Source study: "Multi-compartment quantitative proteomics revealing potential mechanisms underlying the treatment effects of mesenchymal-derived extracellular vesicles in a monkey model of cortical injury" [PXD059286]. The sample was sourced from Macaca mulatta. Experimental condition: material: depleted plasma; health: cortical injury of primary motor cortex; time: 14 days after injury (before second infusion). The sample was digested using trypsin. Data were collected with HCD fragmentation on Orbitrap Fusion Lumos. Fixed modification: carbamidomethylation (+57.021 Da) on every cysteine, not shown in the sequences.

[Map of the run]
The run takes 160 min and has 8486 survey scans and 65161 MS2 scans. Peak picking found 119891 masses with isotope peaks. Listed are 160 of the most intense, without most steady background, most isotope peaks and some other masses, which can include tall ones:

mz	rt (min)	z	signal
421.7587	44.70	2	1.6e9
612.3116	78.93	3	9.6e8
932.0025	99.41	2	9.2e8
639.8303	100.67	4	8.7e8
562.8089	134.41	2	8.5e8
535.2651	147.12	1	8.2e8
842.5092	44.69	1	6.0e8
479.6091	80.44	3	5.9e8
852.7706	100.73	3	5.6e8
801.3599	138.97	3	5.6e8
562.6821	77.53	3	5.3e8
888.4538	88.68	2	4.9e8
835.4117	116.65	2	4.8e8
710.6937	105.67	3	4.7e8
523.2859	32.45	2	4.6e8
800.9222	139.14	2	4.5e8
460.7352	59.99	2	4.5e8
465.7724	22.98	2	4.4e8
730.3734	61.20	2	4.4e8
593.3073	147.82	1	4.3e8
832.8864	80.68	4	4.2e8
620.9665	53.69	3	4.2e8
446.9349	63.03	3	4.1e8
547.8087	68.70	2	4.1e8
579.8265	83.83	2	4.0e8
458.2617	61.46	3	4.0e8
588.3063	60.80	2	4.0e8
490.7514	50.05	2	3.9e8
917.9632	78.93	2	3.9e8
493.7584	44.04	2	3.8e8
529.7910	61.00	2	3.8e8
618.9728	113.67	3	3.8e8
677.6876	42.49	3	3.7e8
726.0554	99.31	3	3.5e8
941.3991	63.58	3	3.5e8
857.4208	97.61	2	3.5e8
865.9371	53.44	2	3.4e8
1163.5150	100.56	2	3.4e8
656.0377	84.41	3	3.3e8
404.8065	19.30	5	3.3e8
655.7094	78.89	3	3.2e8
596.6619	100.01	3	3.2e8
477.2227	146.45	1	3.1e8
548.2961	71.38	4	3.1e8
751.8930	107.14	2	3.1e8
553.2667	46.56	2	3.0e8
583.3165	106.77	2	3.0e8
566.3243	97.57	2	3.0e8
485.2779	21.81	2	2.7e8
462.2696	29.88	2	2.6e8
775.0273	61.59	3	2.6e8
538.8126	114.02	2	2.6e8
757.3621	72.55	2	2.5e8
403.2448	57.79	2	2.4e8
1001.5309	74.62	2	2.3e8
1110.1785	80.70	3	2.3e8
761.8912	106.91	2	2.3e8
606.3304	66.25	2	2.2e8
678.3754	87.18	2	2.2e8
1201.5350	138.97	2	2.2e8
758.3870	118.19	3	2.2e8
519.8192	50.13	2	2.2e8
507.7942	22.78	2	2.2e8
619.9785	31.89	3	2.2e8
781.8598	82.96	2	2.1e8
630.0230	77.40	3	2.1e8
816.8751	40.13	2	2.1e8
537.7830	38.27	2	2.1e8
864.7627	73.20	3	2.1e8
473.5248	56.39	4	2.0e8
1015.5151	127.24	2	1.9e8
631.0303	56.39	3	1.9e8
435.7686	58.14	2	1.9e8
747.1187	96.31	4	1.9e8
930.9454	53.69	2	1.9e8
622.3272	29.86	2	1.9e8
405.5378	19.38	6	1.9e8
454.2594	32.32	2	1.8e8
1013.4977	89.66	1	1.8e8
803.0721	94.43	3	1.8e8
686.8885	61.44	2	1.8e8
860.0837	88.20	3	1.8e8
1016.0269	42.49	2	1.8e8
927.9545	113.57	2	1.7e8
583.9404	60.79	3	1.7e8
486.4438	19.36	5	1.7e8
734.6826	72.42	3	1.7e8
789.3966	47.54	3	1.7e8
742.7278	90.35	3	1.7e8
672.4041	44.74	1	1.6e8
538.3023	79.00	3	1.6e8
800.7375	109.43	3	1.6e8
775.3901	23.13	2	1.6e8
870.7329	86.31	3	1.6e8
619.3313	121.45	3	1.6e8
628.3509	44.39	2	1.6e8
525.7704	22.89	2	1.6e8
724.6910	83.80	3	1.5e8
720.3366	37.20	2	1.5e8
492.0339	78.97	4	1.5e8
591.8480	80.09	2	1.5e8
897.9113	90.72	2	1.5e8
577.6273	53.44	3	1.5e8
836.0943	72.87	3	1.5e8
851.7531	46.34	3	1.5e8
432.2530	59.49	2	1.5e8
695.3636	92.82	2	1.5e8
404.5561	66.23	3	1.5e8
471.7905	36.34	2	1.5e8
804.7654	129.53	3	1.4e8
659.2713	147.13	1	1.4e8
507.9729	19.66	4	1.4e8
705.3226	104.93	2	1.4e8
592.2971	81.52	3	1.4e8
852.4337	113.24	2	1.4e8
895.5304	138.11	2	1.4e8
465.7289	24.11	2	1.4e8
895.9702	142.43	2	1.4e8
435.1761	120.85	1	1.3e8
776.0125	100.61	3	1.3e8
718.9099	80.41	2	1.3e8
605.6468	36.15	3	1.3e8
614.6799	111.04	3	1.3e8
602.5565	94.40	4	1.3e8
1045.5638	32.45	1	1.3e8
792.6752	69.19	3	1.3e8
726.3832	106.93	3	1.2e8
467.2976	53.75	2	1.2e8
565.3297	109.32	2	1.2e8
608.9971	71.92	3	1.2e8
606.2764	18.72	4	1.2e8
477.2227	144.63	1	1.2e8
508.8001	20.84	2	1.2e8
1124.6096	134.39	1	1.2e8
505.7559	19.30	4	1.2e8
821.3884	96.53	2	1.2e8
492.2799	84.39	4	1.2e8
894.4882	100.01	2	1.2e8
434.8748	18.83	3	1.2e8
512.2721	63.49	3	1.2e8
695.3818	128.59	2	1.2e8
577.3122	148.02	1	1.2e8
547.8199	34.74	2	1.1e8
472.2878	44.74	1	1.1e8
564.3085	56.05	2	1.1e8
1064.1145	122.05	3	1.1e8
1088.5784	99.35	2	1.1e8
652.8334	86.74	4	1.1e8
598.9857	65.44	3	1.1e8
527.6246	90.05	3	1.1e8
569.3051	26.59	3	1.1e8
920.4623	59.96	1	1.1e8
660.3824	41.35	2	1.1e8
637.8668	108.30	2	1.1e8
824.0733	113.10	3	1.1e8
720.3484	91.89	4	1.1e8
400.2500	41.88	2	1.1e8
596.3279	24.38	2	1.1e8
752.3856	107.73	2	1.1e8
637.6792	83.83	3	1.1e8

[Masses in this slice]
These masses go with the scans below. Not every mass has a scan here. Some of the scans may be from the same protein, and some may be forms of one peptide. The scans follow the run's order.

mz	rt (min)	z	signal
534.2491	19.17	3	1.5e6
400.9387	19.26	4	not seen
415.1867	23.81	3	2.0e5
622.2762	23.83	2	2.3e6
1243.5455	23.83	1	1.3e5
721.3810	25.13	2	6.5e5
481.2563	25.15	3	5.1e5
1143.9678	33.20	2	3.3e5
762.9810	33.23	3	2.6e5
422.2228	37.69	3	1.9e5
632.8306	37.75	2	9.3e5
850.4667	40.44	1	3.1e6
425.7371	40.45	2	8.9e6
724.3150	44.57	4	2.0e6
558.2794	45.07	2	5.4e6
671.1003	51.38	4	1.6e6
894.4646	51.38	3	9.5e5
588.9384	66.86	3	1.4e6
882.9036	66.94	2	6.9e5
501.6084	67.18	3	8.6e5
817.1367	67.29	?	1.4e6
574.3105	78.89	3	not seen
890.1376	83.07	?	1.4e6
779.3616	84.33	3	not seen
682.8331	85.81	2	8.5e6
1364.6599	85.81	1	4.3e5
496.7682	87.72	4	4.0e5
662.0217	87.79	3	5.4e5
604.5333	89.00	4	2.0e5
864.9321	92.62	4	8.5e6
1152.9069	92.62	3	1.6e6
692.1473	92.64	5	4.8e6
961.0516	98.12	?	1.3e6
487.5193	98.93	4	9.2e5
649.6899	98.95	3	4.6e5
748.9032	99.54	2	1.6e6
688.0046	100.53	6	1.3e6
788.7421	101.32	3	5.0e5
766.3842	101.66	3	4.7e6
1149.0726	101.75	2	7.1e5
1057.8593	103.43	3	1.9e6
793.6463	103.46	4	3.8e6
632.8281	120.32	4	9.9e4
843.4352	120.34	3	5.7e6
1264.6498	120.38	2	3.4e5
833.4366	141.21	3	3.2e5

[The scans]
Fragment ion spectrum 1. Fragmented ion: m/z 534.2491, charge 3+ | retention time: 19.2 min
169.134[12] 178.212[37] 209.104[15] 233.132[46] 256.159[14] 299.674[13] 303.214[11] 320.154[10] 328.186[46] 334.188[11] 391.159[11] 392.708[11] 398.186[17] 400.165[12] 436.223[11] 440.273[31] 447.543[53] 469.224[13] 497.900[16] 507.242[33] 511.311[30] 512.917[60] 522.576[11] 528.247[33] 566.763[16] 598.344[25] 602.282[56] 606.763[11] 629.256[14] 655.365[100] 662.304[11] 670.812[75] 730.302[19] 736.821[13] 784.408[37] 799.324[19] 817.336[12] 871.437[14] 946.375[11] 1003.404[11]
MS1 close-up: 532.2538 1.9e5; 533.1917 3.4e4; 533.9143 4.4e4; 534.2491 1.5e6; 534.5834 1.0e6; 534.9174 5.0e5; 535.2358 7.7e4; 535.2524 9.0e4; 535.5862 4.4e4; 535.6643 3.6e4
Ion assignments: 303.214 y2, 440.273 y3, 511.311 y4, 256.159 y4^2, 598.344 y5, 299.674 y5^2, 655.365 y6, 328.186 y6^2, 784.408 y7, 392.708 y7^2, 871.437 y8, 436.223 y8^2, 566.763 y10^2, 602.282 y11^2, 670.812 y12^2, 447.543 y12^3, 398.186 b3, 469.224 b4, 629.256 b5, 730.302 b6, 817.336 b7, 946.375 b8, 1003.404 b9, 662.304 y12-17^2, 334.188 b3-64, 799.324 b7-18, 400.165 b7-18^2, 233.132 a2, 512.917 precursor-64^3, 528.247 precursor-18^3, 209.104 internal HA
Sequence: M[+15.9949]LHACTSEGSAHRK
Estimated probability: 99%
Could also be: none in contention
Protein: Hepatocyte growth factor activator serine protease (HGFAC, A0A5F7ZAV1)

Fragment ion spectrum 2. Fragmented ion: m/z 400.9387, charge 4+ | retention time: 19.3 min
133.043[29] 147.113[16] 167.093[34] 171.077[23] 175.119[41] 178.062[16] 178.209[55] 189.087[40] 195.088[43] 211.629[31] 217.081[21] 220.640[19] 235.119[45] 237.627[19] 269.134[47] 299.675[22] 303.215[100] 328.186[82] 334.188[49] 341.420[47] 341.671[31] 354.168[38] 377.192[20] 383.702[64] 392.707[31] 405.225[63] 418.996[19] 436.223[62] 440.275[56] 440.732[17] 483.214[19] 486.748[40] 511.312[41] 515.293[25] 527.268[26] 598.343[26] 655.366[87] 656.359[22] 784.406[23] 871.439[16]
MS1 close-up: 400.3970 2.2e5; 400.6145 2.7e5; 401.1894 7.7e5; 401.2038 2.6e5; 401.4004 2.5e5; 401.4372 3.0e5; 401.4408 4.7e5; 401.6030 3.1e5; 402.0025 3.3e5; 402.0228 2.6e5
Same neutral mass as scan 1, at another charge and at about the same time. Shared peaks include scan 1's y5, y5^2, y6, y6^2, y7, y7^2, y8 and y8^2.
Ion assignments: 147.113 y1, 303.215 y2, 440.275 y3, 220.640 y3^2, 511.312 y4, 598.343 y5, 299.675 y5^2, 655.366 y6, 328.186 y6^2, 784.406 y7, 392.707 y7^2, 871.439 y8, 436.223 y8^2, 486.748 y9^2, 383.702 y7-18^2, 334.188 b3-64, 405.225 b4-64, 171.077 internal TS-18, 189.087 internal TS, 217.081 internal SE, 133.043 immonium C(cam)
Sequence: M[+15.9949]LHACTSEGSAHRK
Estimated probability: 99%
Could also be: none in contention
Protein: Hepatocyte growth factor activator serine protease (HGFAC, A0A5F7ZAV1)

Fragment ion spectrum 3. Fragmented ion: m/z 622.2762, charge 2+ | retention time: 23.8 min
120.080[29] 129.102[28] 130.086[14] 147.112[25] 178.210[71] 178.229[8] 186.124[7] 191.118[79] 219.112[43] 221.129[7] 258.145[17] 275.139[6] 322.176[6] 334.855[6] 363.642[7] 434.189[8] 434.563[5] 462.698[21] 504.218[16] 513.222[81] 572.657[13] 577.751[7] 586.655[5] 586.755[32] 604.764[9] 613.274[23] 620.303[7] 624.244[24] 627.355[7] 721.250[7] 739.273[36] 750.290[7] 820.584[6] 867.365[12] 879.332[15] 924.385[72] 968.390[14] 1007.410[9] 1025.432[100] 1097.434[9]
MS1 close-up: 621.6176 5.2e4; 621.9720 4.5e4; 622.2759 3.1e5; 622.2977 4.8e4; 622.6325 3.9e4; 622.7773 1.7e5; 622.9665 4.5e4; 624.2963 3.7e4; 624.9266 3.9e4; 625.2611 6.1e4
Ion assignments: 147.112 y1, 624.244 y5, 739.273 y6, 867.365 y7, 434.189 y7^2, 924.385 y8, 462.698 y8^2, 1025.432 y9, 513.222 y9^2, 586.755 y10^2, 219.112 b2, 620.303 b6, 968.390 b9, 1097.434 b10, 129.102 y1-18, 130.086 y1-17, 258.145 y2-18, 504.218 y9-18^2, 577.751 y10-18^2, 191.118 a2, 613.274 precursor-18^2, 186.124 internal GK, 120.080 immonium F
Sequence: AFTGKDCGMEK
Estimated probability: 99%
Could also be: none in contention
Protein: Hepatocyte growth factor activator serine protease (HGFAC, A0A5F7ZAV1)

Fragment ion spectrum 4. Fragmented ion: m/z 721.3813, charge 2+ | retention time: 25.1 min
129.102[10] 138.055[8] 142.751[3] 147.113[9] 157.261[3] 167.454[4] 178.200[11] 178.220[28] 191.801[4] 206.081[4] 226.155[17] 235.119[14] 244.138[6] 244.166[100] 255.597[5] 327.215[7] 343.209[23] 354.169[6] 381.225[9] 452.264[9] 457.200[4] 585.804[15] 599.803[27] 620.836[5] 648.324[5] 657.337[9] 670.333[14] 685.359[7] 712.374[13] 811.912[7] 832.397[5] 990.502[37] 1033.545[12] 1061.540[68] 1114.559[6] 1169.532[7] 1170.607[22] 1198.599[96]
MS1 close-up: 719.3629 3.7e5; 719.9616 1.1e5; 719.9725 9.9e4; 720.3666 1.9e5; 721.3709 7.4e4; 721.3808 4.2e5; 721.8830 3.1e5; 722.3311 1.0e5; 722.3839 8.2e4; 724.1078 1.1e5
Ion assignments: 147.113 y1, 244.166 y2, 381.225 y3, 452.264 y4, 327.215 b3, 990.502 b9, 1061.540 b10, 1198.599 b11, 599.803 b11^2, 648.324 b12^2, 129.102 y1-18, 226.155 y2-18, 1033.545 a10, 1170.607 a11, 712.374 precursor-18^2, 235.119 internal HP
Sequence: GLRQGYSVEAHPK
Estimated probability: 90%
Could also be: none in contention
Protein: Pentraxin family member (APCS, F7H1V9)

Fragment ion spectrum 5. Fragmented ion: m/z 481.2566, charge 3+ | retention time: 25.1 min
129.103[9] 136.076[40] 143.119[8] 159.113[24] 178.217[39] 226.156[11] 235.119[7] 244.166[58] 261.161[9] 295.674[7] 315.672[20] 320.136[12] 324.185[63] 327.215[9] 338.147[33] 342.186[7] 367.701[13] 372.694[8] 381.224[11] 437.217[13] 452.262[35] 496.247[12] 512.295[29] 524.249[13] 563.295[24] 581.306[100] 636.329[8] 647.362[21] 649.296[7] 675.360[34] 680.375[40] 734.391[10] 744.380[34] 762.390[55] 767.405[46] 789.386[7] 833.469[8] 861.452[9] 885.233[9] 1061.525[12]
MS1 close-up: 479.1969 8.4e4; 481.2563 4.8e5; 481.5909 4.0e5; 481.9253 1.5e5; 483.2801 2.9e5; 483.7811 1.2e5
Same neutral mass as scan 4, in a different charge state and at about the same time. Shared peaks include that scan's b3, y2, y3 and y4.
Ion assignments: 244.166 y2, 381.224 y3, 452.262 y4, 581.306 y5, 680.375 y6, 767.405 y7, 636.329 y11^2, 327.215 b3, 512.295 b5, 675.360 b6, 762.390 b7, 861.452 b8, 129.103 y1-18, 226.156 y2-18, 563.295 y5-18, 744.380 b7-18, 372.694 b7-18^2, 143.119 a2, 647.362 a6, 734.391 a7, 833.469 a8, 235.119 internal HP, 320.136 internal EAH-18, 338.147 internal EAH, 437.217 internal VEAH, 136.076 immonium Y
Sequence: GLRQGYSVEAHPK
Estimated probability: 99%
Could also be: none in contention
Protein: Pentraxin family member (APCS, F7H1V9)

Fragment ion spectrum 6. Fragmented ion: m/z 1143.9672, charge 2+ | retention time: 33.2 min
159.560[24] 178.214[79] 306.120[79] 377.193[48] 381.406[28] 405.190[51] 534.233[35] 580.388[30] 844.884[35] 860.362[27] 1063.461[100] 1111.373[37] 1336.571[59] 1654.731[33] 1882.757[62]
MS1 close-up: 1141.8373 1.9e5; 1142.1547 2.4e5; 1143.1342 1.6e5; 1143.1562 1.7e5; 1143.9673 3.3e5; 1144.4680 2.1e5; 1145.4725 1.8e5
Ion assignments: 1063.461 y10, 1336.571 y12, 1882.757 y16, 306.120 b3, 405.190 b4, 534.233 b5, 377.193 a4
Sequence: [-17.0265]-QGHVEQCECLGGQAQCEGTR
Estimated probability: 90%
Could also be: none in contention
Protein: Hepatocyte growth factor activator serine protease (HGFAC, A0A5F7ZAV1)

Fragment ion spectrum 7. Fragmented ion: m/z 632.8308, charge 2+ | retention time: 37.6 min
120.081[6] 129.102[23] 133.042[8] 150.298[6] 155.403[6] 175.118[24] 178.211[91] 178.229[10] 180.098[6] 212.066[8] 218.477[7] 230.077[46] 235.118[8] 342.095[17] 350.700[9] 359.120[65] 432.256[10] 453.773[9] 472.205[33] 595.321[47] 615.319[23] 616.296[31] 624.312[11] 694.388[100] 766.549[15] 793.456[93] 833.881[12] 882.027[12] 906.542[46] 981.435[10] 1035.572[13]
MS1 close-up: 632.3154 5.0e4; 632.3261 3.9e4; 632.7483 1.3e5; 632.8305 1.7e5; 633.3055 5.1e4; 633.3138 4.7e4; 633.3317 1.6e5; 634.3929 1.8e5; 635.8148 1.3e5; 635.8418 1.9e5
Ion assignments: 175.118 y1, 432.256 y3, 595.321 y4, 694.388 y5, 793.456 y6, 906.542 y7, 453.773 y7^2, 230.077 b2, 359.120 b3, 472.205 b4, 212.066 b2-18, 342.095 b3-17, 624.312 precursor-17^2
Sequence: DNELVVYKER
Estimated probability: 99%
Could also be: none in contention
Protein: Pentraxin family member (APCS, F7H1V9)

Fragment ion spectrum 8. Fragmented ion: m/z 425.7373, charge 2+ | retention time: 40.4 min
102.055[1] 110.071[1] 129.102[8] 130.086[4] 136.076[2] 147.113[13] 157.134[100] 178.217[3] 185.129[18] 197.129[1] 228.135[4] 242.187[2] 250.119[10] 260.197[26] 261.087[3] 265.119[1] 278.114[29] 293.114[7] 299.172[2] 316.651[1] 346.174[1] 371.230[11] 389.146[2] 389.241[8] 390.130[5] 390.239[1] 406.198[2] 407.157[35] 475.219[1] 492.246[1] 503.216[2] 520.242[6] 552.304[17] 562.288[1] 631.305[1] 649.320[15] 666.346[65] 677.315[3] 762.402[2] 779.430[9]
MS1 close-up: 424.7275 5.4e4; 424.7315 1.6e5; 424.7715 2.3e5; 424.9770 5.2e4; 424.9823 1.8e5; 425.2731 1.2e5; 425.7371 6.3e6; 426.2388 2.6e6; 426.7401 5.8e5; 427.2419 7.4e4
Ion assignments: 147.113 y1, 260.197 y2, 389.241 y3, 552.304 y4, 666.346 y5, 779.430 y6, 185.129 b2, 299.172 b3, 129.102 y1-18, 130.086 y1-17, 242.187 y2-18, 371.230 y3-18, 649.320 y5-17, 762.402 y6-17, 157.134 a2, 228.135 internal LN, 250.119 internal NY-28, 265.119 internal YE-28, 278.114 internal NY, 293.114 internal YE, 389.146 internal NYE-18, 406.198 internal YEI, 407.157 internal NYE, 520.242 internal LNYE, 102.055 immonium E, 136.076 immonium Y
Sequence: ALNYEIK
Estimated probability: 99%
Could also be: none in contention
Protein: Pentraxin family member (APCS, F7H1V9)

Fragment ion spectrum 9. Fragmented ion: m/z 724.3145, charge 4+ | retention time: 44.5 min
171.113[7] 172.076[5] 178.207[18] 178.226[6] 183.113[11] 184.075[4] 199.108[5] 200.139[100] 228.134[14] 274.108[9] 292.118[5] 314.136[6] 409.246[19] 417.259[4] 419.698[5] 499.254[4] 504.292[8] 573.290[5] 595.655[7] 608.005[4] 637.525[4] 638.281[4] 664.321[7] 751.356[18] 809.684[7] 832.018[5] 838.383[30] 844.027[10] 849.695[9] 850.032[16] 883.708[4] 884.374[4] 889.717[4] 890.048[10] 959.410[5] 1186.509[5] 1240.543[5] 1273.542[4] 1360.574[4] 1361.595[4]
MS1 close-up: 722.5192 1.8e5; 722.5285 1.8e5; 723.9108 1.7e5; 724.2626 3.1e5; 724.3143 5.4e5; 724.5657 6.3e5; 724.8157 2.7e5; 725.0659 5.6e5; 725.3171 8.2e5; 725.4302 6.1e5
Ion assignments: no assignments
Sequence: no confident match

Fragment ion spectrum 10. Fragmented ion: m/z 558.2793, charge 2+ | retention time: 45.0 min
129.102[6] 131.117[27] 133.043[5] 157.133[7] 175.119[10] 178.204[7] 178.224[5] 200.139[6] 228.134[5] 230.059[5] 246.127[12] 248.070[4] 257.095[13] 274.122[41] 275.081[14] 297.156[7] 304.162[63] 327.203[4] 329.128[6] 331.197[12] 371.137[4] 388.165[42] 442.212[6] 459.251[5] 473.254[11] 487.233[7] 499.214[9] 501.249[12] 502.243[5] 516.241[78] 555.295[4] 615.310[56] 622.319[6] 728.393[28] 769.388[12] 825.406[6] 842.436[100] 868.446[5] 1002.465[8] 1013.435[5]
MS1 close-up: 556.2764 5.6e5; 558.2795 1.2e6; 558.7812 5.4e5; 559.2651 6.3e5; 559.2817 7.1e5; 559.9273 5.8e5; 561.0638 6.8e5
Ion assignments: 175.119 y1, 304.162 y2, 516.241 y4, 615.310 y5, 728.393 y6, 842.436 y7, 1002.465 y8, 274.122 b2, 388.165 b3, 501.249 b4, 499.214 y4-17, 825.406 y7-17, 371.137 b3-17, 246.127 a2, 473.254 a4, 200.139 internal NI-28, 228.134 internal NI, 275.081 internal CN, 327.203 internal NIV, 487.233 internal CNIV, 133.043 immonium C(cam)
Sequence: LCNIVPDER
Estimated probability: 99%
Could also be: none in contention
Protein: Hepatocyte growth factor activator serine protease (HGFAC, A0A5F7ZAV1)

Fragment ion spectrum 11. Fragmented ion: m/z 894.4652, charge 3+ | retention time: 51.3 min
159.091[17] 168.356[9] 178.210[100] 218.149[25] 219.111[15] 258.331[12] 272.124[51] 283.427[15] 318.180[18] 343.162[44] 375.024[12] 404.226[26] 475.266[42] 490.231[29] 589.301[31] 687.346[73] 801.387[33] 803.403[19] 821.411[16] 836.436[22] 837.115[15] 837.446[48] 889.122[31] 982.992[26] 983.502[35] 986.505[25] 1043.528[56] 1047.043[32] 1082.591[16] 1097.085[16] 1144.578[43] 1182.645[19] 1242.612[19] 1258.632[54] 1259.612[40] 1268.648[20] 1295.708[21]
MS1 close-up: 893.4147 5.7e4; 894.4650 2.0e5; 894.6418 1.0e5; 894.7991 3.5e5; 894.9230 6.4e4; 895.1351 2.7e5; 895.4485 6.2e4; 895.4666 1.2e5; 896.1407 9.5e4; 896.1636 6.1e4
Ion assignments: 218.149 y2, 404.226 y3, 475.266 y4, 687.346 y6, 801.387 y7, 986.505 y9, 1043.528 y10, 1144.578 y11, 1258.632 y12, 982.992 y18^2, 1047.043 y19^2, 837.115 y23^3, 272.124 b3, 343.162 b4, 490.231 b5, 589.301 b6, 1182.645 b11, 1295.708 b12, 836.436 b8-18, 1259.612 b24-17^2, 219.111 internal AF, 318.180 internal VAF, 159.091 immonium W, 983.502 y18^2 iso1
Sequence: GDVAFVKHQTVLQNTGGKNPDAWAK
Estimated probability: 75%
Could also be: none of these - 25%

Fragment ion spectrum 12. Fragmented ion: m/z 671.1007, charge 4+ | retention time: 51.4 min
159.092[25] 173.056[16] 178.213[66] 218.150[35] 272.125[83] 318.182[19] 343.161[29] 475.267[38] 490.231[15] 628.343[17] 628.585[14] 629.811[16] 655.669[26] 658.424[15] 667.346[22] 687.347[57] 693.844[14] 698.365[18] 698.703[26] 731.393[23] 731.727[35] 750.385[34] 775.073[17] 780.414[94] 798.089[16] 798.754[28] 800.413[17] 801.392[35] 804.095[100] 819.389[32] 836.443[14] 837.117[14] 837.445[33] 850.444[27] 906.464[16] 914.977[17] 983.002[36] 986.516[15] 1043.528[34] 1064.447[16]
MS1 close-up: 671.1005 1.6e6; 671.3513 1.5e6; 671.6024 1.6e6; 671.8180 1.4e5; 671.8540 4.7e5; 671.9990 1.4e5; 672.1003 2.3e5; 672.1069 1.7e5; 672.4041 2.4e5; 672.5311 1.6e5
Ion assignments: 218.150 y2, 475.267 y4, 687.347 y6, 801.392 y7, 986.516 y9, 1043.528 y10, 629.811 y12^2, 693.844 y13^2, 750.385 y14^2, 850.444 y16^2, 983.002 y18^2, 655.669 y18^3, 698.365 y19^3, 731.393 y20^3, 780.414 y21^3, 804.095 y22^3, 837.117 y23^3, 173.056 b2, 272.125 b3, 343.161 b4, 490.231 b5, 836.443 b8-18, 318.182 internal VAF, 159.092 immonium W, 698.703 y19^3 iso1, 731.727 y20^3 iso1, 837.445 y23^3 iso1
Sequence: GDVAFVKHQTVLQNTGGKNPDAWAK
Estimated probability: 75%
Could also be: none of these - 25%

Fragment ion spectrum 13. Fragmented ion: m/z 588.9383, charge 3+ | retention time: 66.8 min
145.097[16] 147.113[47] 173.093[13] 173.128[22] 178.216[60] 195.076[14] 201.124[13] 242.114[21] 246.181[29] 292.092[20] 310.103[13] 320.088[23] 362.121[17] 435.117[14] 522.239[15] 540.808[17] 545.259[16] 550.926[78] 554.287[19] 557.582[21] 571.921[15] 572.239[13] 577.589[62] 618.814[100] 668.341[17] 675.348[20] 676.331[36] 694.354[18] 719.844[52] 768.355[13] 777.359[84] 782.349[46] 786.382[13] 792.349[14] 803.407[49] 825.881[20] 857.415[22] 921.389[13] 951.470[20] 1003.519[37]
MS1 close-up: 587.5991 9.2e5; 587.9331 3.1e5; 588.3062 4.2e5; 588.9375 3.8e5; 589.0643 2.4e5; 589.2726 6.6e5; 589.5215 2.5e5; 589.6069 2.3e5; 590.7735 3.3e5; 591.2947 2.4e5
Ion assignments: 147.113 y1, 246.181 y2, 173.128 y3^2, 668.341 y5, 951.470 y7, 554.287 y8^2, 618.814 y9^2, 676.331 y10^2, 719.844 y11^2, 777.359 y12^2, 825.881 y13^2, 550.926 y13^3, 768.355 y12-18^2, 195.076 b2-17, 310.103 b3-17, 522.239 internal CYVV
Sequence: NPDSDERPWCYVVK
Estimated probability: 99%
Could also be: none in contention
Protein: Hepatocyte growth factor activator serine protease (HGFAC, A0A5F7ZAV1)

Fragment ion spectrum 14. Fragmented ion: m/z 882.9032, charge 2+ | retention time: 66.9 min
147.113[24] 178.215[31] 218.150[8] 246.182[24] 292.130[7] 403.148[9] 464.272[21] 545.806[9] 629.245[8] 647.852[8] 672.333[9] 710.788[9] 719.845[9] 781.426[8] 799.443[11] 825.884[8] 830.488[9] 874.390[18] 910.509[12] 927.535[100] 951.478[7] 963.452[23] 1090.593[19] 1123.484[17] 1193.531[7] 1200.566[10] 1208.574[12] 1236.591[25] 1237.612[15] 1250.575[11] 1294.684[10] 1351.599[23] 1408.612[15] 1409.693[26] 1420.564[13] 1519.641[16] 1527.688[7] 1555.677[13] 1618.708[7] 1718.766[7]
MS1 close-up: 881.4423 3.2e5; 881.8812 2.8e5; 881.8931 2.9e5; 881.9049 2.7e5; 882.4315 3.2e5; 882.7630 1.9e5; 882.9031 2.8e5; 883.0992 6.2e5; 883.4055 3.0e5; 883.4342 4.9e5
The same neutral mass as scan 13, at another charge and at about the same time. Recurring here: scan 13's y1, y2, y7, y11^2 and y13^2.
Ion assignments: 147.113 y1, 246.182 y2, 951.478 y7, 719.845 y11^2, 825.884 y13^2, 629.245 b10^2, 1420.564 b11, 710.788 b11^2, 1519.641 b12, 1618.708 b13, 874.390 precursor-17^2
Sequence: NPDSDERPWCYVVK
Estimated probability: 99%
Could also be: none in contention
Protein: Hepatocyte growth factor activator serine protease (HGFAC, A0A5F7ZAV1)

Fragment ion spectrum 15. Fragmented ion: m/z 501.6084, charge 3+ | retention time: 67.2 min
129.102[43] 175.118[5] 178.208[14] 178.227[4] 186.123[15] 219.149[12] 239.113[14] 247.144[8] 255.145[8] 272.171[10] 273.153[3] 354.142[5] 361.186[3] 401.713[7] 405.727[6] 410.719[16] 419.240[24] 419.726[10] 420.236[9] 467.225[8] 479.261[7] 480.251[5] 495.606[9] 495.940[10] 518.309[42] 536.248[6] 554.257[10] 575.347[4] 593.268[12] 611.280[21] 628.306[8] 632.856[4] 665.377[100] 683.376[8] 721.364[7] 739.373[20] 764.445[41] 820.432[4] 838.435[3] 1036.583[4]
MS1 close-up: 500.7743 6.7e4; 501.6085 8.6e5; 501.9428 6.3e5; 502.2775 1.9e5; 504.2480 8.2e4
Ion assignments: 175.118 y1, 272.171 y2, 419.240 y3, 518.309 y4, 665.377 y5, 764.445 y6, 1036.583 y9, 575.347 y10^2, 632.856 y11^2, 683.376 y12^2, 239.113 b2, 354.142 b3, 467.225 b4, 554.257 b5, 611.280 b6, 739.373 b7, 838.435 b8, 419.726 b8^2, 255.145 y2-17, 536.248 b5-18, 593.268 b6-18, 721.364 b7-18, 361.186 b7-18^2, 820.432 b8-18, 410.719 b8-18^2, 495.606 precursor-18^3, 495.940 precursor-17^3, 186.123 internal GK, 219.149 internal VF-28, 247.144 internal VF, 273.153 internal SGK
Sequence: HTDLSGKVFVFPR
Estimated probability: 99%
Could also be: none in contention
Protein: Pentraxin family member (APCS, F7H1V9)

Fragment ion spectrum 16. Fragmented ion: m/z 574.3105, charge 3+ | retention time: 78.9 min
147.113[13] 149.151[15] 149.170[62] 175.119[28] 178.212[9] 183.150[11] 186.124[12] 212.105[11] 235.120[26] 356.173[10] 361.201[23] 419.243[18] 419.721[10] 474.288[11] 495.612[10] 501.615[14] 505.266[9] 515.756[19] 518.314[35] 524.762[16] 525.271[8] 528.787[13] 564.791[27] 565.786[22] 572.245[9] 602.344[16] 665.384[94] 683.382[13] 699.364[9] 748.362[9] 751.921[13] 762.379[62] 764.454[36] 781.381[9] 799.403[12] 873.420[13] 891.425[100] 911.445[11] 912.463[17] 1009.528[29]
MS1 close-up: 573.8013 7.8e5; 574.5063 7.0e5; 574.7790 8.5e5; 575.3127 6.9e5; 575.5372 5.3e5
Against scan 15, the neutral mass is about 218.11 Da heavier. Shared peaks include that scan's y1, y3, y4, y5, y6 and y12^2. Shifted by that mass, divided by the ion's charge: that scan's b3 to 572.245 (b5 here), b8^2 to 528.787 (b10^2 here).
Ion assignments: 175.119 y1, 419.243 y3, 518.314 y4, 665.384 y5, 764.454 y6, 683.382 y12^2, 751.921 y13^2, 501.615 y13^3, 356.173 b3, 572.245 b5, 528.787 b10^2
Sequence: FAHTDLSGKVFVFPR
Estimated probability: 99%
Could also be: none in contention
Protein: Pentraxin family member (APCS, F7H1V9)

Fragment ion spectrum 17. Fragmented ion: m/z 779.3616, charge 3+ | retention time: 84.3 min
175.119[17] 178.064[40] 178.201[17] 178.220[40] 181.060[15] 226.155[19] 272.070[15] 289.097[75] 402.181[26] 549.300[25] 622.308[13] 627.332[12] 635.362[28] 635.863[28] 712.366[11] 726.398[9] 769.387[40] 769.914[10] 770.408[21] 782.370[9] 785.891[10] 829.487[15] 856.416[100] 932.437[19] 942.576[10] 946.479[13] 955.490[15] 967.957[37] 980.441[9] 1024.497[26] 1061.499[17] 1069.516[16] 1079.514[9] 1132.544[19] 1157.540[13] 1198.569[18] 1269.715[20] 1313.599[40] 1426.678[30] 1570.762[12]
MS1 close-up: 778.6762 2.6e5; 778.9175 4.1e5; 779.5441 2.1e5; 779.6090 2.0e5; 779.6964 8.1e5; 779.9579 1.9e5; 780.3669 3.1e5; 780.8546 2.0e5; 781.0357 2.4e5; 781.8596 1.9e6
Ion assignments: 175.119 y1, 549.300 y5, 712.366 y6, 769.387 y7, 856.416 y8, 955.490 y9, 1069.516 y10, 1198.569 y11, 1313.599 y12, 1426.678 y13, 782.370 y14^2, 932.437 y17^2, 967.957 y18^2, 1024.497 y19^2, 289.097 b2, 402.181 b3, 1079.514 y20-18^2, 272.070 b2-17
Sequence: CQIAGWGHLDENVSGYSSSLR
Estimated probability: 99%
Could also be: none in contention
Protein: Hepatocyte growth factor activator serine protease (HGFAC, A0A5F7ZAV1)

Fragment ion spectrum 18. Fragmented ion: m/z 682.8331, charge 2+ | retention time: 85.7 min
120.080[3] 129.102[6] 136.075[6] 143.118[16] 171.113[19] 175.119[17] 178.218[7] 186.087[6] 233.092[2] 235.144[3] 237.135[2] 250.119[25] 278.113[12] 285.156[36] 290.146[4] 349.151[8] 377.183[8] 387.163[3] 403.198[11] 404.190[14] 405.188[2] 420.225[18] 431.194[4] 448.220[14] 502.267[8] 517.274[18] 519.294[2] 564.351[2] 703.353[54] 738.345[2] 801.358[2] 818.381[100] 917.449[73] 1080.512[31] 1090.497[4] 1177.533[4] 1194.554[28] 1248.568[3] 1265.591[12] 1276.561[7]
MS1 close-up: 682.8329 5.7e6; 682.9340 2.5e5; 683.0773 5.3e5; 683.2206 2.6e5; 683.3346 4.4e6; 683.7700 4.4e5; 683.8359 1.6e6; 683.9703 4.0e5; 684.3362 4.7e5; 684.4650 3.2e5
Ion assignments: 175.119 y1, 290.146 y2, 404.190 y3, 517.274 y4, 703.353 y5, 818.381 y6, 917.449 y7, 1080.512 y8, 1194.554 y9, 1265.591 y10, 171.113 b2, 285.156 b3, 448.220 b4, 387.163 y3-17, 801.358 y6-17, 1177.533 y9-17, 1248.568 y10-17, 431.194 b4-17, 143.118 a2, 420.225 a4, 186.087 internal AN, 250.119 internal NY-28, 278.113 internal NY, 349.151 internal ANY, 377.183 internal NYV, 136.075 immonium Y
Sequence: VANYVDWINDR
Estimated probability: 99%
Could also be: none in contention
Protein: Hepatocyte growth factor activator serine protease (HGFAC, A0A5F7ZAV1)

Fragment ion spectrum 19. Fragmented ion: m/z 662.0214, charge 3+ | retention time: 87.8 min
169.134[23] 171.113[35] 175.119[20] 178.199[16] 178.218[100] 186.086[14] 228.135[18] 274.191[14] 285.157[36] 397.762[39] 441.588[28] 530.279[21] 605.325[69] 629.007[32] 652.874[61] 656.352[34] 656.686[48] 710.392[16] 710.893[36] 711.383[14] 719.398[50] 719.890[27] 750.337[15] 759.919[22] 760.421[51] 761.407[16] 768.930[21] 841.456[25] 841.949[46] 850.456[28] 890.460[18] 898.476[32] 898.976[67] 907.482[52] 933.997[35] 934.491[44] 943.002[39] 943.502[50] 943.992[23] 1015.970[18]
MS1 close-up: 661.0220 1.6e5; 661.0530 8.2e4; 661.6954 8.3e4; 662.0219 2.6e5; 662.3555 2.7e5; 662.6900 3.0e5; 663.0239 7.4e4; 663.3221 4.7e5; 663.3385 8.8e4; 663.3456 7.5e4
Compared with scan 18, the neutral mass is about 619.39 Da heavier. Recurring here: that scan's b2, b3 and y1.
Ion assignments: 175.119 y1, 397.762 y6^2, 719.398 y11^2, 768.930 y12^2, 850.456 y13^2, 907.482 y14^2, 605.325 y14^3, 943.002 y15^2, 629.007 y15^3, 171.113 b2, 285.157 b3, 652.874 y10-18^2, 710.392 y11-18^2, 759.919 y12-18^2, 760.421 y12-17^2, 841.456 y13-18^2, 841.949 y13-17^2, 898.476 y14-18^2, 898.976 y14-17^2, 933.997 y15-18^2, 934.491 y15-17^2, 656.352 precursor-17^3, 186.086 internal AN, 228.135 internal IN, 656.686 precursor-17^3 iso1, 943.502 y15^2 iso1
Sequence: VANYVDWINDRIRPPR
Estimated probability: 90%
Could also be: none in contention
Protein: Hepatocyte growth factor activator serine protease (HGFAC, A0A5F7ZAV1)

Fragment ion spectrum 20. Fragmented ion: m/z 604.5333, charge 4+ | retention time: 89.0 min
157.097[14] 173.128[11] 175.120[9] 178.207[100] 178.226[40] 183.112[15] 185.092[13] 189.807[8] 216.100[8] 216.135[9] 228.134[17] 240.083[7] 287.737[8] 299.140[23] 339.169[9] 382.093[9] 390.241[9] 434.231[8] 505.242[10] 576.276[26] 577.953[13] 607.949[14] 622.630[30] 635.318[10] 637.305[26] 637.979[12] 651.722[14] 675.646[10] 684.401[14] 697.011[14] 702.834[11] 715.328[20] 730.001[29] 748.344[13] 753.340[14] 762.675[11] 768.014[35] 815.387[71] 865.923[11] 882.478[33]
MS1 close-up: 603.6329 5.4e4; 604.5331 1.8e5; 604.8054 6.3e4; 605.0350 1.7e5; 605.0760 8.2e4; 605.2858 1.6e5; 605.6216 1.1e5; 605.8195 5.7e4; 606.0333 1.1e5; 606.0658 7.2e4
Ion assignments: no assignments
Sequence: unidentified

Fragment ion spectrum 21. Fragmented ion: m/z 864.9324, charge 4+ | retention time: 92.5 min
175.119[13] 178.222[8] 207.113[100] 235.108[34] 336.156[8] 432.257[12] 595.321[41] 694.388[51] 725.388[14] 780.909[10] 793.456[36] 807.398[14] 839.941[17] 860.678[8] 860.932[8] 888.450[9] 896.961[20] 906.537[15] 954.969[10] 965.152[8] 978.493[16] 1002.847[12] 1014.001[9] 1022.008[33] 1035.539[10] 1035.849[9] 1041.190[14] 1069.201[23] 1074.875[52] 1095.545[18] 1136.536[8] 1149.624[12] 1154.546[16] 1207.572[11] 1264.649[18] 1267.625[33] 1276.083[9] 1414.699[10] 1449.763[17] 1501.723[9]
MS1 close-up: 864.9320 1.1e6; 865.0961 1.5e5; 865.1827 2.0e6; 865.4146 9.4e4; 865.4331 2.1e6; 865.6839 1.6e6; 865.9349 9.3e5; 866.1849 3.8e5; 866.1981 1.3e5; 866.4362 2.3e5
Relative to scan 7, this peptide measures about 2192.05 Da heavier. Shared peaks include scan 7's y1, y3, y4, y5, y6 and y7.
Ion assignments: 175.119 y1, 432.257 y3, 595.321 y4, 694.388 y5, 793.456 y6, 906.537 y7, 1149.624 y9, 1264.649 y10, 1449.763 y12, 725.388 y12^2, 839.941 y14^2, 896.961 y15^2, 978.493 y16^2, 1022.008 y17^2, 1095.545 y18^2, 965.152 y24^3, 1002.847 y25^3, 1041.190 y26^3, 1074.875 y27^3, 235.108 b2, 336.156 b3, 807.398 b7, 1154.546 b10, 1267.625 b11, 1414.699 b12, 1501.723 b13, 1276.083 b22^2, 780.909 y13-17^2, 888.450 y15-17^2, 1136.536 b10-18, 207.113 a2, 860.678 precursor-17^4, 860.932 precursor-17^4 iso1
Sequence: AYTDLSRPYSLFSYNTQGKDNELVVYKER
Estimated probability: 99%
Could also be: none in contention
Protein: Pentraxin family member (APCS, F7H1V9)

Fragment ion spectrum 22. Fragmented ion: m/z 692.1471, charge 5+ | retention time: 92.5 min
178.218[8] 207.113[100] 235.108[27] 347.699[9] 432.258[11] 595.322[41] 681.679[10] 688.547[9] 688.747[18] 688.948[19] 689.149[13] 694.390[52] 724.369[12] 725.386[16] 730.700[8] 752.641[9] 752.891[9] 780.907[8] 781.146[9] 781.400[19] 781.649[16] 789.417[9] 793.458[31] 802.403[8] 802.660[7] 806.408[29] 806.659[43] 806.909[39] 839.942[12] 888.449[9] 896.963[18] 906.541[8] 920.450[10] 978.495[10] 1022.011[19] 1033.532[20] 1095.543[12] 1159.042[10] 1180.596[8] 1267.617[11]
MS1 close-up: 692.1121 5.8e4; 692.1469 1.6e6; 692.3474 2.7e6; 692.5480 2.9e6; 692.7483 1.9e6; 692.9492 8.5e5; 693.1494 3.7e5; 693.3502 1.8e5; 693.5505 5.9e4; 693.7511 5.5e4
The same neutral mass as scan 21, in a different charge state and at about the same time. Shared peaks include scan 21's y6, y7, y12^2, y14^2, y15^2, y16^2, y17^2 and y18^2.
Ion assignments: 432.258 y3, 595.322 y4, 694.390 y5, 347.699 y5^2, 793.458 y6, 906.541 y7, 725.386 y12^2, 789.417 y13^2, 839.942 y14^2, 896.963 y15^2, 978.495 y16^2, 1022.011 y17^2, 681.679 y17^3, 1095.543 y18^2, 730.700 y18^3, 235.108 b2, 780.907 y13-17^2, 888.449 y15-17^2, 207.113 a2, 688.547 precursor-18^5, 688.747 precursor-17^5, 688.948 precursor-17^5 iso1, 689.149 precursor-17^5 iso2
Sequence: AYTDLSRPYSLFSYNTQGKDNELVVYKER
Estimated probability: 90%
Could also be: none in contention
Protein: Pentraxin family member (APCS, F7H1V9)

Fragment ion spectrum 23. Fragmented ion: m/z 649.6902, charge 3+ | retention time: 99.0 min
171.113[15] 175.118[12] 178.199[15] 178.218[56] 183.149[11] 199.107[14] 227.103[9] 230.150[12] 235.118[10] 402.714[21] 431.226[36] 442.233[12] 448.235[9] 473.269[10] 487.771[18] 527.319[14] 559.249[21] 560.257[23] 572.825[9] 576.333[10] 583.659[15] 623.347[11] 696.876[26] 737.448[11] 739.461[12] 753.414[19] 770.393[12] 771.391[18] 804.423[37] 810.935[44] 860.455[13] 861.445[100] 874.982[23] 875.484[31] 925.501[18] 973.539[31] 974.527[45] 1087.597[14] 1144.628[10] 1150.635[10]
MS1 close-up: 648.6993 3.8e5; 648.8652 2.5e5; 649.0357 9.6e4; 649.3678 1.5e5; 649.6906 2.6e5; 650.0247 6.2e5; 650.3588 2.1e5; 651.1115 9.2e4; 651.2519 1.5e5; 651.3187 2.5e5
Ion assignments: 175.118 y1, 974.527 y9, 487.771 y9^2, 1087.597 y10, 1144.628 y11, 572.825 y11^2, 860.455 b9, 973.539 b10
Sequence: SLPSAALYGIPEISSTGKR
Estimated probability: 60%
Could also be: none of these - 40%
Protein: Zinc finger protein 608 (ZNF608, A0A1D5QWI8), if the peptide is right

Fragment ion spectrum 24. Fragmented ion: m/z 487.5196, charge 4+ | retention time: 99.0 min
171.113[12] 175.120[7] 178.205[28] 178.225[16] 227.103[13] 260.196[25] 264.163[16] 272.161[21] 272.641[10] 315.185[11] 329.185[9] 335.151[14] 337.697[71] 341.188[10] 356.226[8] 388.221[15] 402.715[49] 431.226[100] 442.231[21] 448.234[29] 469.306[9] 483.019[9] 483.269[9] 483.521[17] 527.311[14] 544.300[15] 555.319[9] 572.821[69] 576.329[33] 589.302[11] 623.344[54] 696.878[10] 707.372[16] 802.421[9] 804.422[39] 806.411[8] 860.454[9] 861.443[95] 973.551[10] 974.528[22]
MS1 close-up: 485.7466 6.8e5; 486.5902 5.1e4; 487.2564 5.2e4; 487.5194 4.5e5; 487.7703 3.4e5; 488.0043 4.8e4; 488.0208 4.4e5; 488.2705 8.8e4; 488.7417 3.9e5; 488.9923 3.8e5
Ion assignments: 175.120 y1, 974.528 y9, 572.821 y11^2, 860.454 b9, 483.019 precursor-18^4, 483.269 precursor-17^4, 483.521 precursor-17^4 iso1
Sequence: SLPSAALYGIPEISSTGKR
Estimated probability: 60%
Could also be: none of these - 40%
Protein: Zinc finger protein 608 (ZNF608, A0A1D5QWI8), if the peptide is right

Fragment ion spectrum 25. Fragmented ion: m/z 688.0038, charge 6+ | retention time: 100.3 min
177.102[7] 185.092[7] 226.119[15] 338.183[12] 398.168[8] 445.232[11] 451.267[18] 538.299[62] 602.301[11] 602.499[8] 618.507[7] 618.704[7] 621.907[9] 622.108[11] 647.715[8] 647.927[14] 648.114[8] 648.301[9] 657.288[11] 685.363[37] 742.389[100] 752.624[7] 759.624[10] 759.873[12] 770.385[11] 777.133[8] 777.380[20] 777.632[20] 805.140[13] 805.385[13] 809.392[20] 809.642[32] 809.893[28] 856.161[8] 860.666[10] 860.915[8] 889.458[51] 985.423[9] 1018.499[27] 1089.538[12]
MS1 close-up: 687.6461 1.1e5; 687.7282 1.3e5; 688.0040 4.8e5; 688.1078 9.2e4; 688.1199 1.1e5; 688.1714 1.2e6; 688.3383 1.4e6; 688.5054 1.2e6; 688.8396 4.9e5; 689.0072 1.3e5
Ion assignments: no assignments
Sequence: unknown

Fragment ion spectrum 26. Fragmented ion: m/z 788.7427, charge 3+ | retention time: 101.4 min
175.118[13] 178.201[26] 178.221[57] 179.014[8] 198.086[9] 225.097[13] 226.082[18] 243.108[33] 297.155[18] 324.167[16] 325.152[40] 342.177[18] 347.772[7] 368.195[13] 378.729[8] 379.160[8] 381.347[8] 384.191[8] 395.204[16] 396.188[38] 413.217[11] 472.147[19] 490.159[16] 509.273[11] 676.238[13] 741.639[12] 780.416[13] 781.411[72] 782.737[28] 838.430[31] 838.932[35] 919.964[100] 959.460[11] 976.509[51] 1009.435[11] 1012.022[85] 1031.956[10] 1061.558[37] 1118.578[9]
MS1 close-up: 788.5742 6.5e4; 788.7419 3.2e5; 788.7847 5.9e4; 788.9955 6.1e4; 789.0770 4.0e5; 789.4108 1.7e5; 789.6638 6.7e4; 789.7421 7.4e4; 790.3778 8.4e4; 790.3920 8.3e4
Ion assignments: 175.118 y1, 781.411 y14^2, 838.430 y15^2, 919.964 y16^2, 976.509 y17^2, 1012.022 y18^2, 1061.558 y19^2, 1118.578 y20^2, 243.108 b2, 342.177 b3, 413.217 b4, 225.097 b2-18, 226.082 b2-17, 324.167 b3-18, 325.152 b3-17, 395.204 b4-18, 396.188 b4-17, 509.273 b5-17, 782.737 precursor-18^3, 838.932 y15^2 iso1
Sequence: QNVAIYNPSMGVSVLAPYRER
Estimated probability: 90%
Could also be: none in contention
Protein: Nectin-1 (NECTIN1, G7NCL1)

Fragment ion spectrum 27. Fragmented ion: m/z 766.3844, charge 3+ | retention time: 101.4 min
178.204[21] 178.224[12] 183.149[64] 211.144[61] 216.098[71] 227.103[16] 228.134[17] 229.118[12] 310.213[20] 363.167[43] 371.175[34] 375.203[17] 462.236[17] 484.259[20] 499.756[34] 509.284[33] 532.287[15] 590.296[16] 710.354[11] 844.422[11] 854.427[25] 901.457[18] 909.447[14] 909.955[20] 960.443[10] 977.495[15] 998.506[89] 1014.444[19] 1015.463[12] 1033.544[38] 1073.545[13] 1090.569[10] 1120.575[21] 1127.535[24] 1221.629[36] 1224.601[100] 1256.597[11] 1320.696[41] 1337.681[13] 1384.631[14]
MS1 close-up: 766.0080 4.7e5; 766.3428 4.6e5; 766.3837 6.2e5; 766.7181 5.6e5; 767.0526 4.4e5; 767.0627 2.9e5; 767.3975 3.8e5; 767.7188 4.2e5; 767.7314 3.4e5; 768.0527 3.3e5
Ion assignments: 509.284 y5, 844.422 y8, 901.457 y9, 998.506 y10, 499.756 y10^2, 1127.535 y11, 1224.601 y12, 1337.681 y13, 854.427 y16^2, 216.098 b2, 363.167 b3, 462.236 b4, 590.296 b5, 960.443 b8, 1073.545 b9, 909.447 y17-18^2, 909.955 y17-17^2, 183.149 internal PI-28, 211.144 internal PI, 227.103 internal PE, 228.134 internal VQ, 371.175 internal PIC, 375.203 internal QFV, 484.259 internal PICL, 710.354 internal PICLPE
Sequence: SQFVQPICLPEPGSTFPAGHK
Estimated probability: 99%
Could also be: none in contention
Protein: Hepatocyte growth factor activator serine protease (HGFAC, A0A5F7ZAV1)

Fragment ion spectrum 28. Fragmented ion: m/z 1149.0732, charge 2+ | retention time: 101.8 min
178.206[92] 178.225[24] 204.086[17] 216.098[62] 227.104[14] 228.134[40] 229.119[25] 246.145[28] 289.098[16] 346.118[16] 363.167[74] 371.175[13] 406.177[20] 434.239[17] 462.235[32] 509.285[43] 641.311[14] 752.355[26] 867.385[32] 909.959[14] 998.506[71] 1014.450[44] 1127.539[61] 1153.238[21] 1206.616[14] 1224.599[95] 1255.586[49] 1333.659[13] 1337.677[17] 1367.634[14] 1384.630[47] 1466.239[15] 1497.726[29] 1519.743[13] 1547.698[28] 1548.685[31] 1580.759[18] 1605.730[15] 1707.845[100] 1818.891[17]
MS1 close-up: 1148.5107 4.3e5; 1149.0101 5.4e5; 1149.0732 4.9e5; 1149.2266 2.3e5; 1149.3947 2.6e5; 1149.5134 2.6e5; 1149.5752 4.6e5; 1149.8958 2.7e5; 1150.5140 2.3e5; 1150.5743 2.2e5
The same neutral mass as scan 27, in a different charge state and at about the same time. Shared peaks include scan 27's b2, b3, b4, y5, y10, y11, y12 and y13.
Ion assignments: 509.285 y5, 998.506 y10, 1127.539 y11, 1224.599 y12, 1337.677 y13, 1497.726 y14, 1707.845 y16, 216.098 b2, 363.167 b3, 462.235 b4, 1818.891 y17-17, 909.959 y17-17^2, 434.239 a4, 227.104 internal PE, 228.134 internal VQ, 371.175 internal PIC
Sequence: SQFVQPICLPEPGSTFPAGHK
Estimated probability: 99%
Could also be: none in contention
Protein: Hepatocyte growth factor activator serine protease (HGFAC, A0A5F7ZAV1)
Likely co-fragmented peptide: AACAQLHDFLQEYGTQGCQV, charge 2, m/z 1148.51; its peaks: 246.145 y2, 406.177 y3, 752.355 b7, 1014.450 b9, 1255.586 b11, 1384.630 b12, 1547.698 b13

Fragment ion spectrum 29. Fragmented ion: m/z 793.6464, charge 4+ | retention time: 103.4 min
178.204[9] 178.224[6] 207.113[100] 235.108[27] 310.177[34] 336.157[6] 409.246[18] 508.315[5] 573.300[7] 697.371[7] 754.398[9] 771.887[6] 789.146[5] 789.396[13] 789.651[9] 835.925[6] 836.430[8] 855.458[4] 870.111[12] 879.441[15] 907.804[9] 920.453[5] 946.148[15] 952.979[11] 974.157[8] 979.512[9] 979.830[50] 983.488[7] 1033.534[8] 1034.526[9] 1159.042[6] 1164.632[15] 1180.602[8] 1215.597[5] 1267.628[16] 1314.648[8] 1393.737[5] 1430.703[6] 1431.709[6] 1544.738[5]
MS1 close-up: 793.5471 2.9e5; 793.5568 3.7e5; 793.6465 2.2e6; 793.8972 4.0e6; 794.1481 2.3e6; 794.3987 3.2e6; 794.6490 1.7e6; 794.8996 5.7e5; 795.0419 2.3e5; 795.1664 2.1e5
Compared with scan 22, the neutral mass is about 285.14 Da lighter. Recurring here: that scan's b2. Moved by the same mass, divided by the ion's charge: that scan's y4 to 310.177 (y2 here), y5 to 409.246 (y3 here), y6 to 508.315 (y4 here), y14^2 to 697.371 (y12^2 here), y15^2 to 754.398 (y13^2 here).
Ion assignments: 310.177 y2, 409.246 y3, 508.315 y4, 979.512 y8, 1164.632 y10, 1393.737 y12, 697.371 y12^2, 754.398 y13^2, 835.925 y14^2, 879.441 y15^2, 952.979 y16^2, 870.111 y22^3, 907.804 y23^3, 946.148 y24^3, 979.830 y25^3, 235.108 b2, 336.157 b3, 1267.628 b11, 1431.709 b25^2, 207.113 a2, 789.146 precursor-18^4, 789.396 precursor-17^4, 789.651 precursor-17^4 iso1, 836.430 y14^2 iso1
Sequence: AYTDLSRPYSLFSYNTQGKDNELVVYK
Estimated probability: 99%
Could also be: none in contention
Protein: Pentraxin family member (APCS, F7H1V9)

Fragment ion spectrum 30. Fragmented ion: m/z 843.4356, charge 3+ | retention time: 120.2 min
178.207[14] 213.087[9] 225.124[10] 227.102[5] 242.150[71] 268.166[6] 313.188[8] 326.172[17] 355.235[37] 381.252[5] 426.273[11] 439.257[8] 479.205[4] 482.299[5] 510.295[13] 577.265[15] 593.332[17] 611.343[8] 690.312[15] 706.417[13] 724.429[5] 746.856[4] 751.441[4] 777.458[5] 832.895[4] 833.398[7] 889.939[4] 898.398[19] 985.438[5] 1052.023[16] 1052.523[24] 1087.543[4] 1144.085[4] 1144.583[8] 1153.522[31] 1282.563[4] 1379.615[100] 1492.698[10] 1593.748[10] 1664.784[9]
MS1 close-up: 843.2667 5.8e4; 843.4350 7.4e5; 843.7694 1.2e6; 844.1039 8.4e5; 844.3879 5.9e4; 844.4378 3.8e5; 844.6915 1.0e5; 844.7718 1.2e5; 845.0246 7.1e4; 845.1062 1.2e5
Ion assignments: 479.205 y4, 898.398 y8, 985.438 y9, 1153.522 y11, 577.265 y11^2, 1282.563 y12, 1379.615 y13, 690.312 y13^2, 1492.698 y14, 746.856 y14^2, 1593.748 y15, 1664.784 y16, 832.895 y16^2, 1052.023 y20^2, 1087.543 y21^2, 1144.085 y22^2, 242.150 b2, 355.235 b3, 426.273 b4, 751.441 b7, 225.124 b2-17, 213.087 internal PD, 227.102 internal PE, 313.188 internal QLA, 326.172 internal PDI, 439.257 internal PDIL, 510.295 internal PDILA, 611.343 internal PDILAT, 833.398 y16^2 iso1, 1052.523 y20^2 iso1, 1144.583 y22^2 iso1
Sequence: IQLAPDILATLPEPASPGHQSCGR
Estimated probability: 99%
Could also be: none in contention
Protein: Hepatocyte growth factor activator serine protease (HGFAC, A0A5F7ZAV1)

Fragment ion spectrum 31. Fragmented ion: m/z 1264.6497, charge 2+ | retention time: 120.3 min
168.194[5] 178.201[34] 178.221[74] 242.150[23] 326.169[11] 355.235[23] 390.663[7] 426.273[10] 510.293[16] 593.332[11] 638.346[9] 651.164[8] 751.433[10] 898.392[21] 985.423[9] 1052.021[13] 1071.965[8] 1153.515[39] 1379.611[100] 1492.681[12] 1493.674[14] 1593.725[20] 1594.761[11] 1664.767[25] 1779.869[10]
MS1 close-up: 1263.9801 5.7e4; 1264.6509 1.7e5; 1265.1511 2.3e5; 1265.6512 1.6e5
The same neutral mass as scan 30, in a different charge state and at about the same time. The peaks in common include that scan's y8, y9, y11, y13, y14, y15, y16 and y20^2.
Ion assignments: 898.392 y8, 985.423 y9, 1153.515 y11, 1379.611 y13, 1492.681 y14, 1593.725 y15, 1664.767 y16, 1052.021 y20^2, 242.150 b2, 355.235 b3, 426.273 b4, 638.346 b6, 751.433 b7, 326.169 internal PDI, 510.293 internal PDILA, 1493.674 y14 iso1
Sequence: IQLAPDILATLPEPASPGHQSCGR
Estimated probability: 99%
Could also be: none in contention
Protein: Hepatocyte growth factor activator serine protease (HGFAC, A0A5F7ZAV1)

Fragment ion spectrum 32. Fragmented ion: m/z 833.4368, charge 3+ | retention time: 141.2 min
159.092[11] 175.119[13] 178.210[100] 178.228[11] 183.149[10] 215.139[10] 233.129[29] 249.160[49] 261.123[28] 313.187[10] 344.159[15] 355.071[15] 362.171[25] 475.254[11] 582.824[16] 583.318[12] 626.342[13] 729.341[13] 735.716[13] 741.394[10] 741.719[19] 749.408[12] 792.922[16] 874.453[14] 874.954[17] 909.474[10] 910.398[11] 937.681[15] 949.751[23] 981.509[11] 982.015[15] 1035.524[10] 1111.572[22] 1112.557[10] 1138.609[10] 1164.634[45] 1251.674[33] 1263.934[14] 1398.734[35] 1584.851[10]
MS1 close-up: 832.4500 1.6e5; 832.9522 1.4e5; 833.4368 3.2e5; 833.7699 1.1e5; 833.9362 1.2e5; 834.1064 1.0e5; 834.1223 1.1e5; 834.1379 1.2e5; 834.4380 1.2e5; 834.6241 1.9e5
Ion assignments: 175.119 y1, 1164.634 y10, 582.824 y10^2, 1251.674 y11, 626.342 y11^2, 1398.734 y12, 749.408 y13^2, 1584.851 y14, 792.922 y14^2, 874.453 y15^2, 981.509 y17^2, 1111.572 y19^2, 249.160 a2, 344.159 internal PYT-18, 362.171 internal PYT, 475.254 internal IPYT, 874.954 y15^2 iso1, 982.015 y17^2 iso1
Sequence: YIPYTLYSVFSPSDHDLVLIR
Estimated probability: 90%
Could also be: none in contention
Protein: Hepatocyte growth factor activator serine protease (HGFAC, A0A5F7ZAV1)

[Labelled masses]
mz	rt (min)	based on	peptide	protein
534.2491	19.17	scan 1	M[+15.9949]LHACTSEGSAHRK	HGFAC
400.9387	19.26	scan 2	M[+15.9949]LHACTSEGSAHRK	HGFAC
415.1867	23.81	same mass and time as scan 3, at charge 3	AFTGKDCGMEK	HGFAC
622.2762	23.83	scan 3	AFTGKDCGMEK	HGFAC
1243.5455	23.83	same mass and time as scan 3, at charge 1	AFTGKDCGMEK	HGFAC
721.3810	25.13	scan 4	GLRQGYSVEAHPK	APCS
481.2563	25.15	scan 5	GLRQGYSVEAHPK	APCS
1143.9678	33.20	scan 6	[-17.0265]-QGHVEQCECLGGQAQCEGTR	HGFAC
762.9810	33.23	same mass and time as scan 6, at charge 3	[-17.0265]-QGHVEQCECLGGQAQCEGTR	HGFAC
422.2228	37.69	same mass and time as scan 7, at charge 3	DNELVVYKER	APCS
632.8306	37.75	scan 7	DNELVVYKER	APCS
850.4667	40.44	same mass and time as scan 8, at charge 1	ALNYEIK	APCS
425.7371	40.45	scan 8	ALNYEIK	APCS
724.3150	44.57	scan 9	no label	-
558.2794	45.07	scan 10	LCNIVPDER	HGFAC
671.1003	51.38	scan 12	GDVAFVKHQTVLQNTGGKNPDAWAK (uncertain)	-
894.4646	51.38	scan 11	GDVAFVKHQTVLQNTGGKNPDAWAK (uncertain)	-
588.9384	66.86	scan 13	NPDSDERPWCYVVK	HGFAC
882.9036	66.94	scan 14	NPDSDERPWCYVVK	HGFAC
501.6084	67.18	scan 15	HTDLSGKVFVFPR	APCS
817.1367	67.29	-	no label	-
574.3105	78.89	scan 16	FAHTDLSGKVFVFPR	APCS
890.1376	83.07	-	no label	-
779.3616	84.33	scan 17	CQIAGWGHLDENVSGYSSSLR	HGFAC
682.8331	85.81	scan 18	VANYVDWINDR	HGFAC
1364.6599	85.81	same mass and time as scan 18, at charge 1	VANYVDWINDR	HGFAC
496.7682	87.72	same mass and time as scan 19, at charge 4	VANYVDWINDRIRPPR	HGFAC
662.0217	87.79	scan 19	VANYVDWINDRIRPPR	HGFAC
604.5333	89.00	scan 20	no label	-
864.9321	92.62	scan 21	AYTDLSRPYSLFSYNTQGKDNELVVYKER	APCS
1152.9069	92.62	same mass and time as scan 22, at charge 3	AYTDLSRPYSLFSYNTQGKDNELVVYKER	APCS
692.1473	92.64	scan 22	AYTDLSRPYSLFSYNTQGKDNELVVYKER	APCS
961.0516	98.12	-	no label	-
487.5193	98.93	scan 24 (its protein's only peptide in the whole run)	SLPSAALYGIPEISSTGKR (uncertain)	ZNF608, if the peptide is right (rests on one peptide)
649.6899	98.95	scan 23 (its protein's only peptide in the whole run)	SLPSAALYGIPEISSTGKR (uncertain)	ZNF608, if the peptide is right (rests on one peptide)
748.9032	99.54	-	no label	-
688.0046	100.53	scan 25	no label	-
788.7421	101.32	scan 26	QNVAIYNPSMGVSVLAPYRER	NECTIN1
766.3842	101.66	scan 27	SQFVQPICLPEPGSTFPAGHK	HGFAC
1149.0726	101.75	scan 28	SQFVQPICLPEPGSTFPAGHK	HGFAC
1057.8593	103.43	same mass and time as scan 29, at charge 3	AYTDLSRPYSLFSYNTQGKDNELVVYK	APCS
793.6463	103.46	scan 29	AYTDLSRPYSLFSYNTQGKDNELVVYK	APCS
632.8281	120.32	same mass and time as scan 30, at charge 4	IQLAPDILATLPEPASPGHQSCGR	HGFAC
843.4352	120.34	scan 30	IQLAPDILATLPEPASPGHQSCGR	HGFAC
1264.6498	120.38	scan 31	IQLAPDILATLPEPASPGHQSCGR	HGFAC
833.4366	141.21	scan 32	YIPYTLYSVFSPSDHDLVLIR	HGFAC

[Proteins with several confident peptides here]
- Scans 1, 2, 3, 6, 10, 13, 14, 17, 18, 19, 27, 28, 30, 31 and 32: 11 peptides of Hepatocyte growth factor activator serine protease (HGFAC, A0A5F7ZAV1). These scans cover residues 113-126, 186-196, 217-236, 272-280, 335-348, 368-391, 477-497, 509-550 and 629-644 of its 650 residues.
- Scans 4, 5, 7, 8, 15, 16, 21, 22 and 29: 7 peptides of Pentraxin family member (APCS, F7H1V9). These scans cover residues 18-32, 58-86, 137-149 and 206-212 of its 223 residues.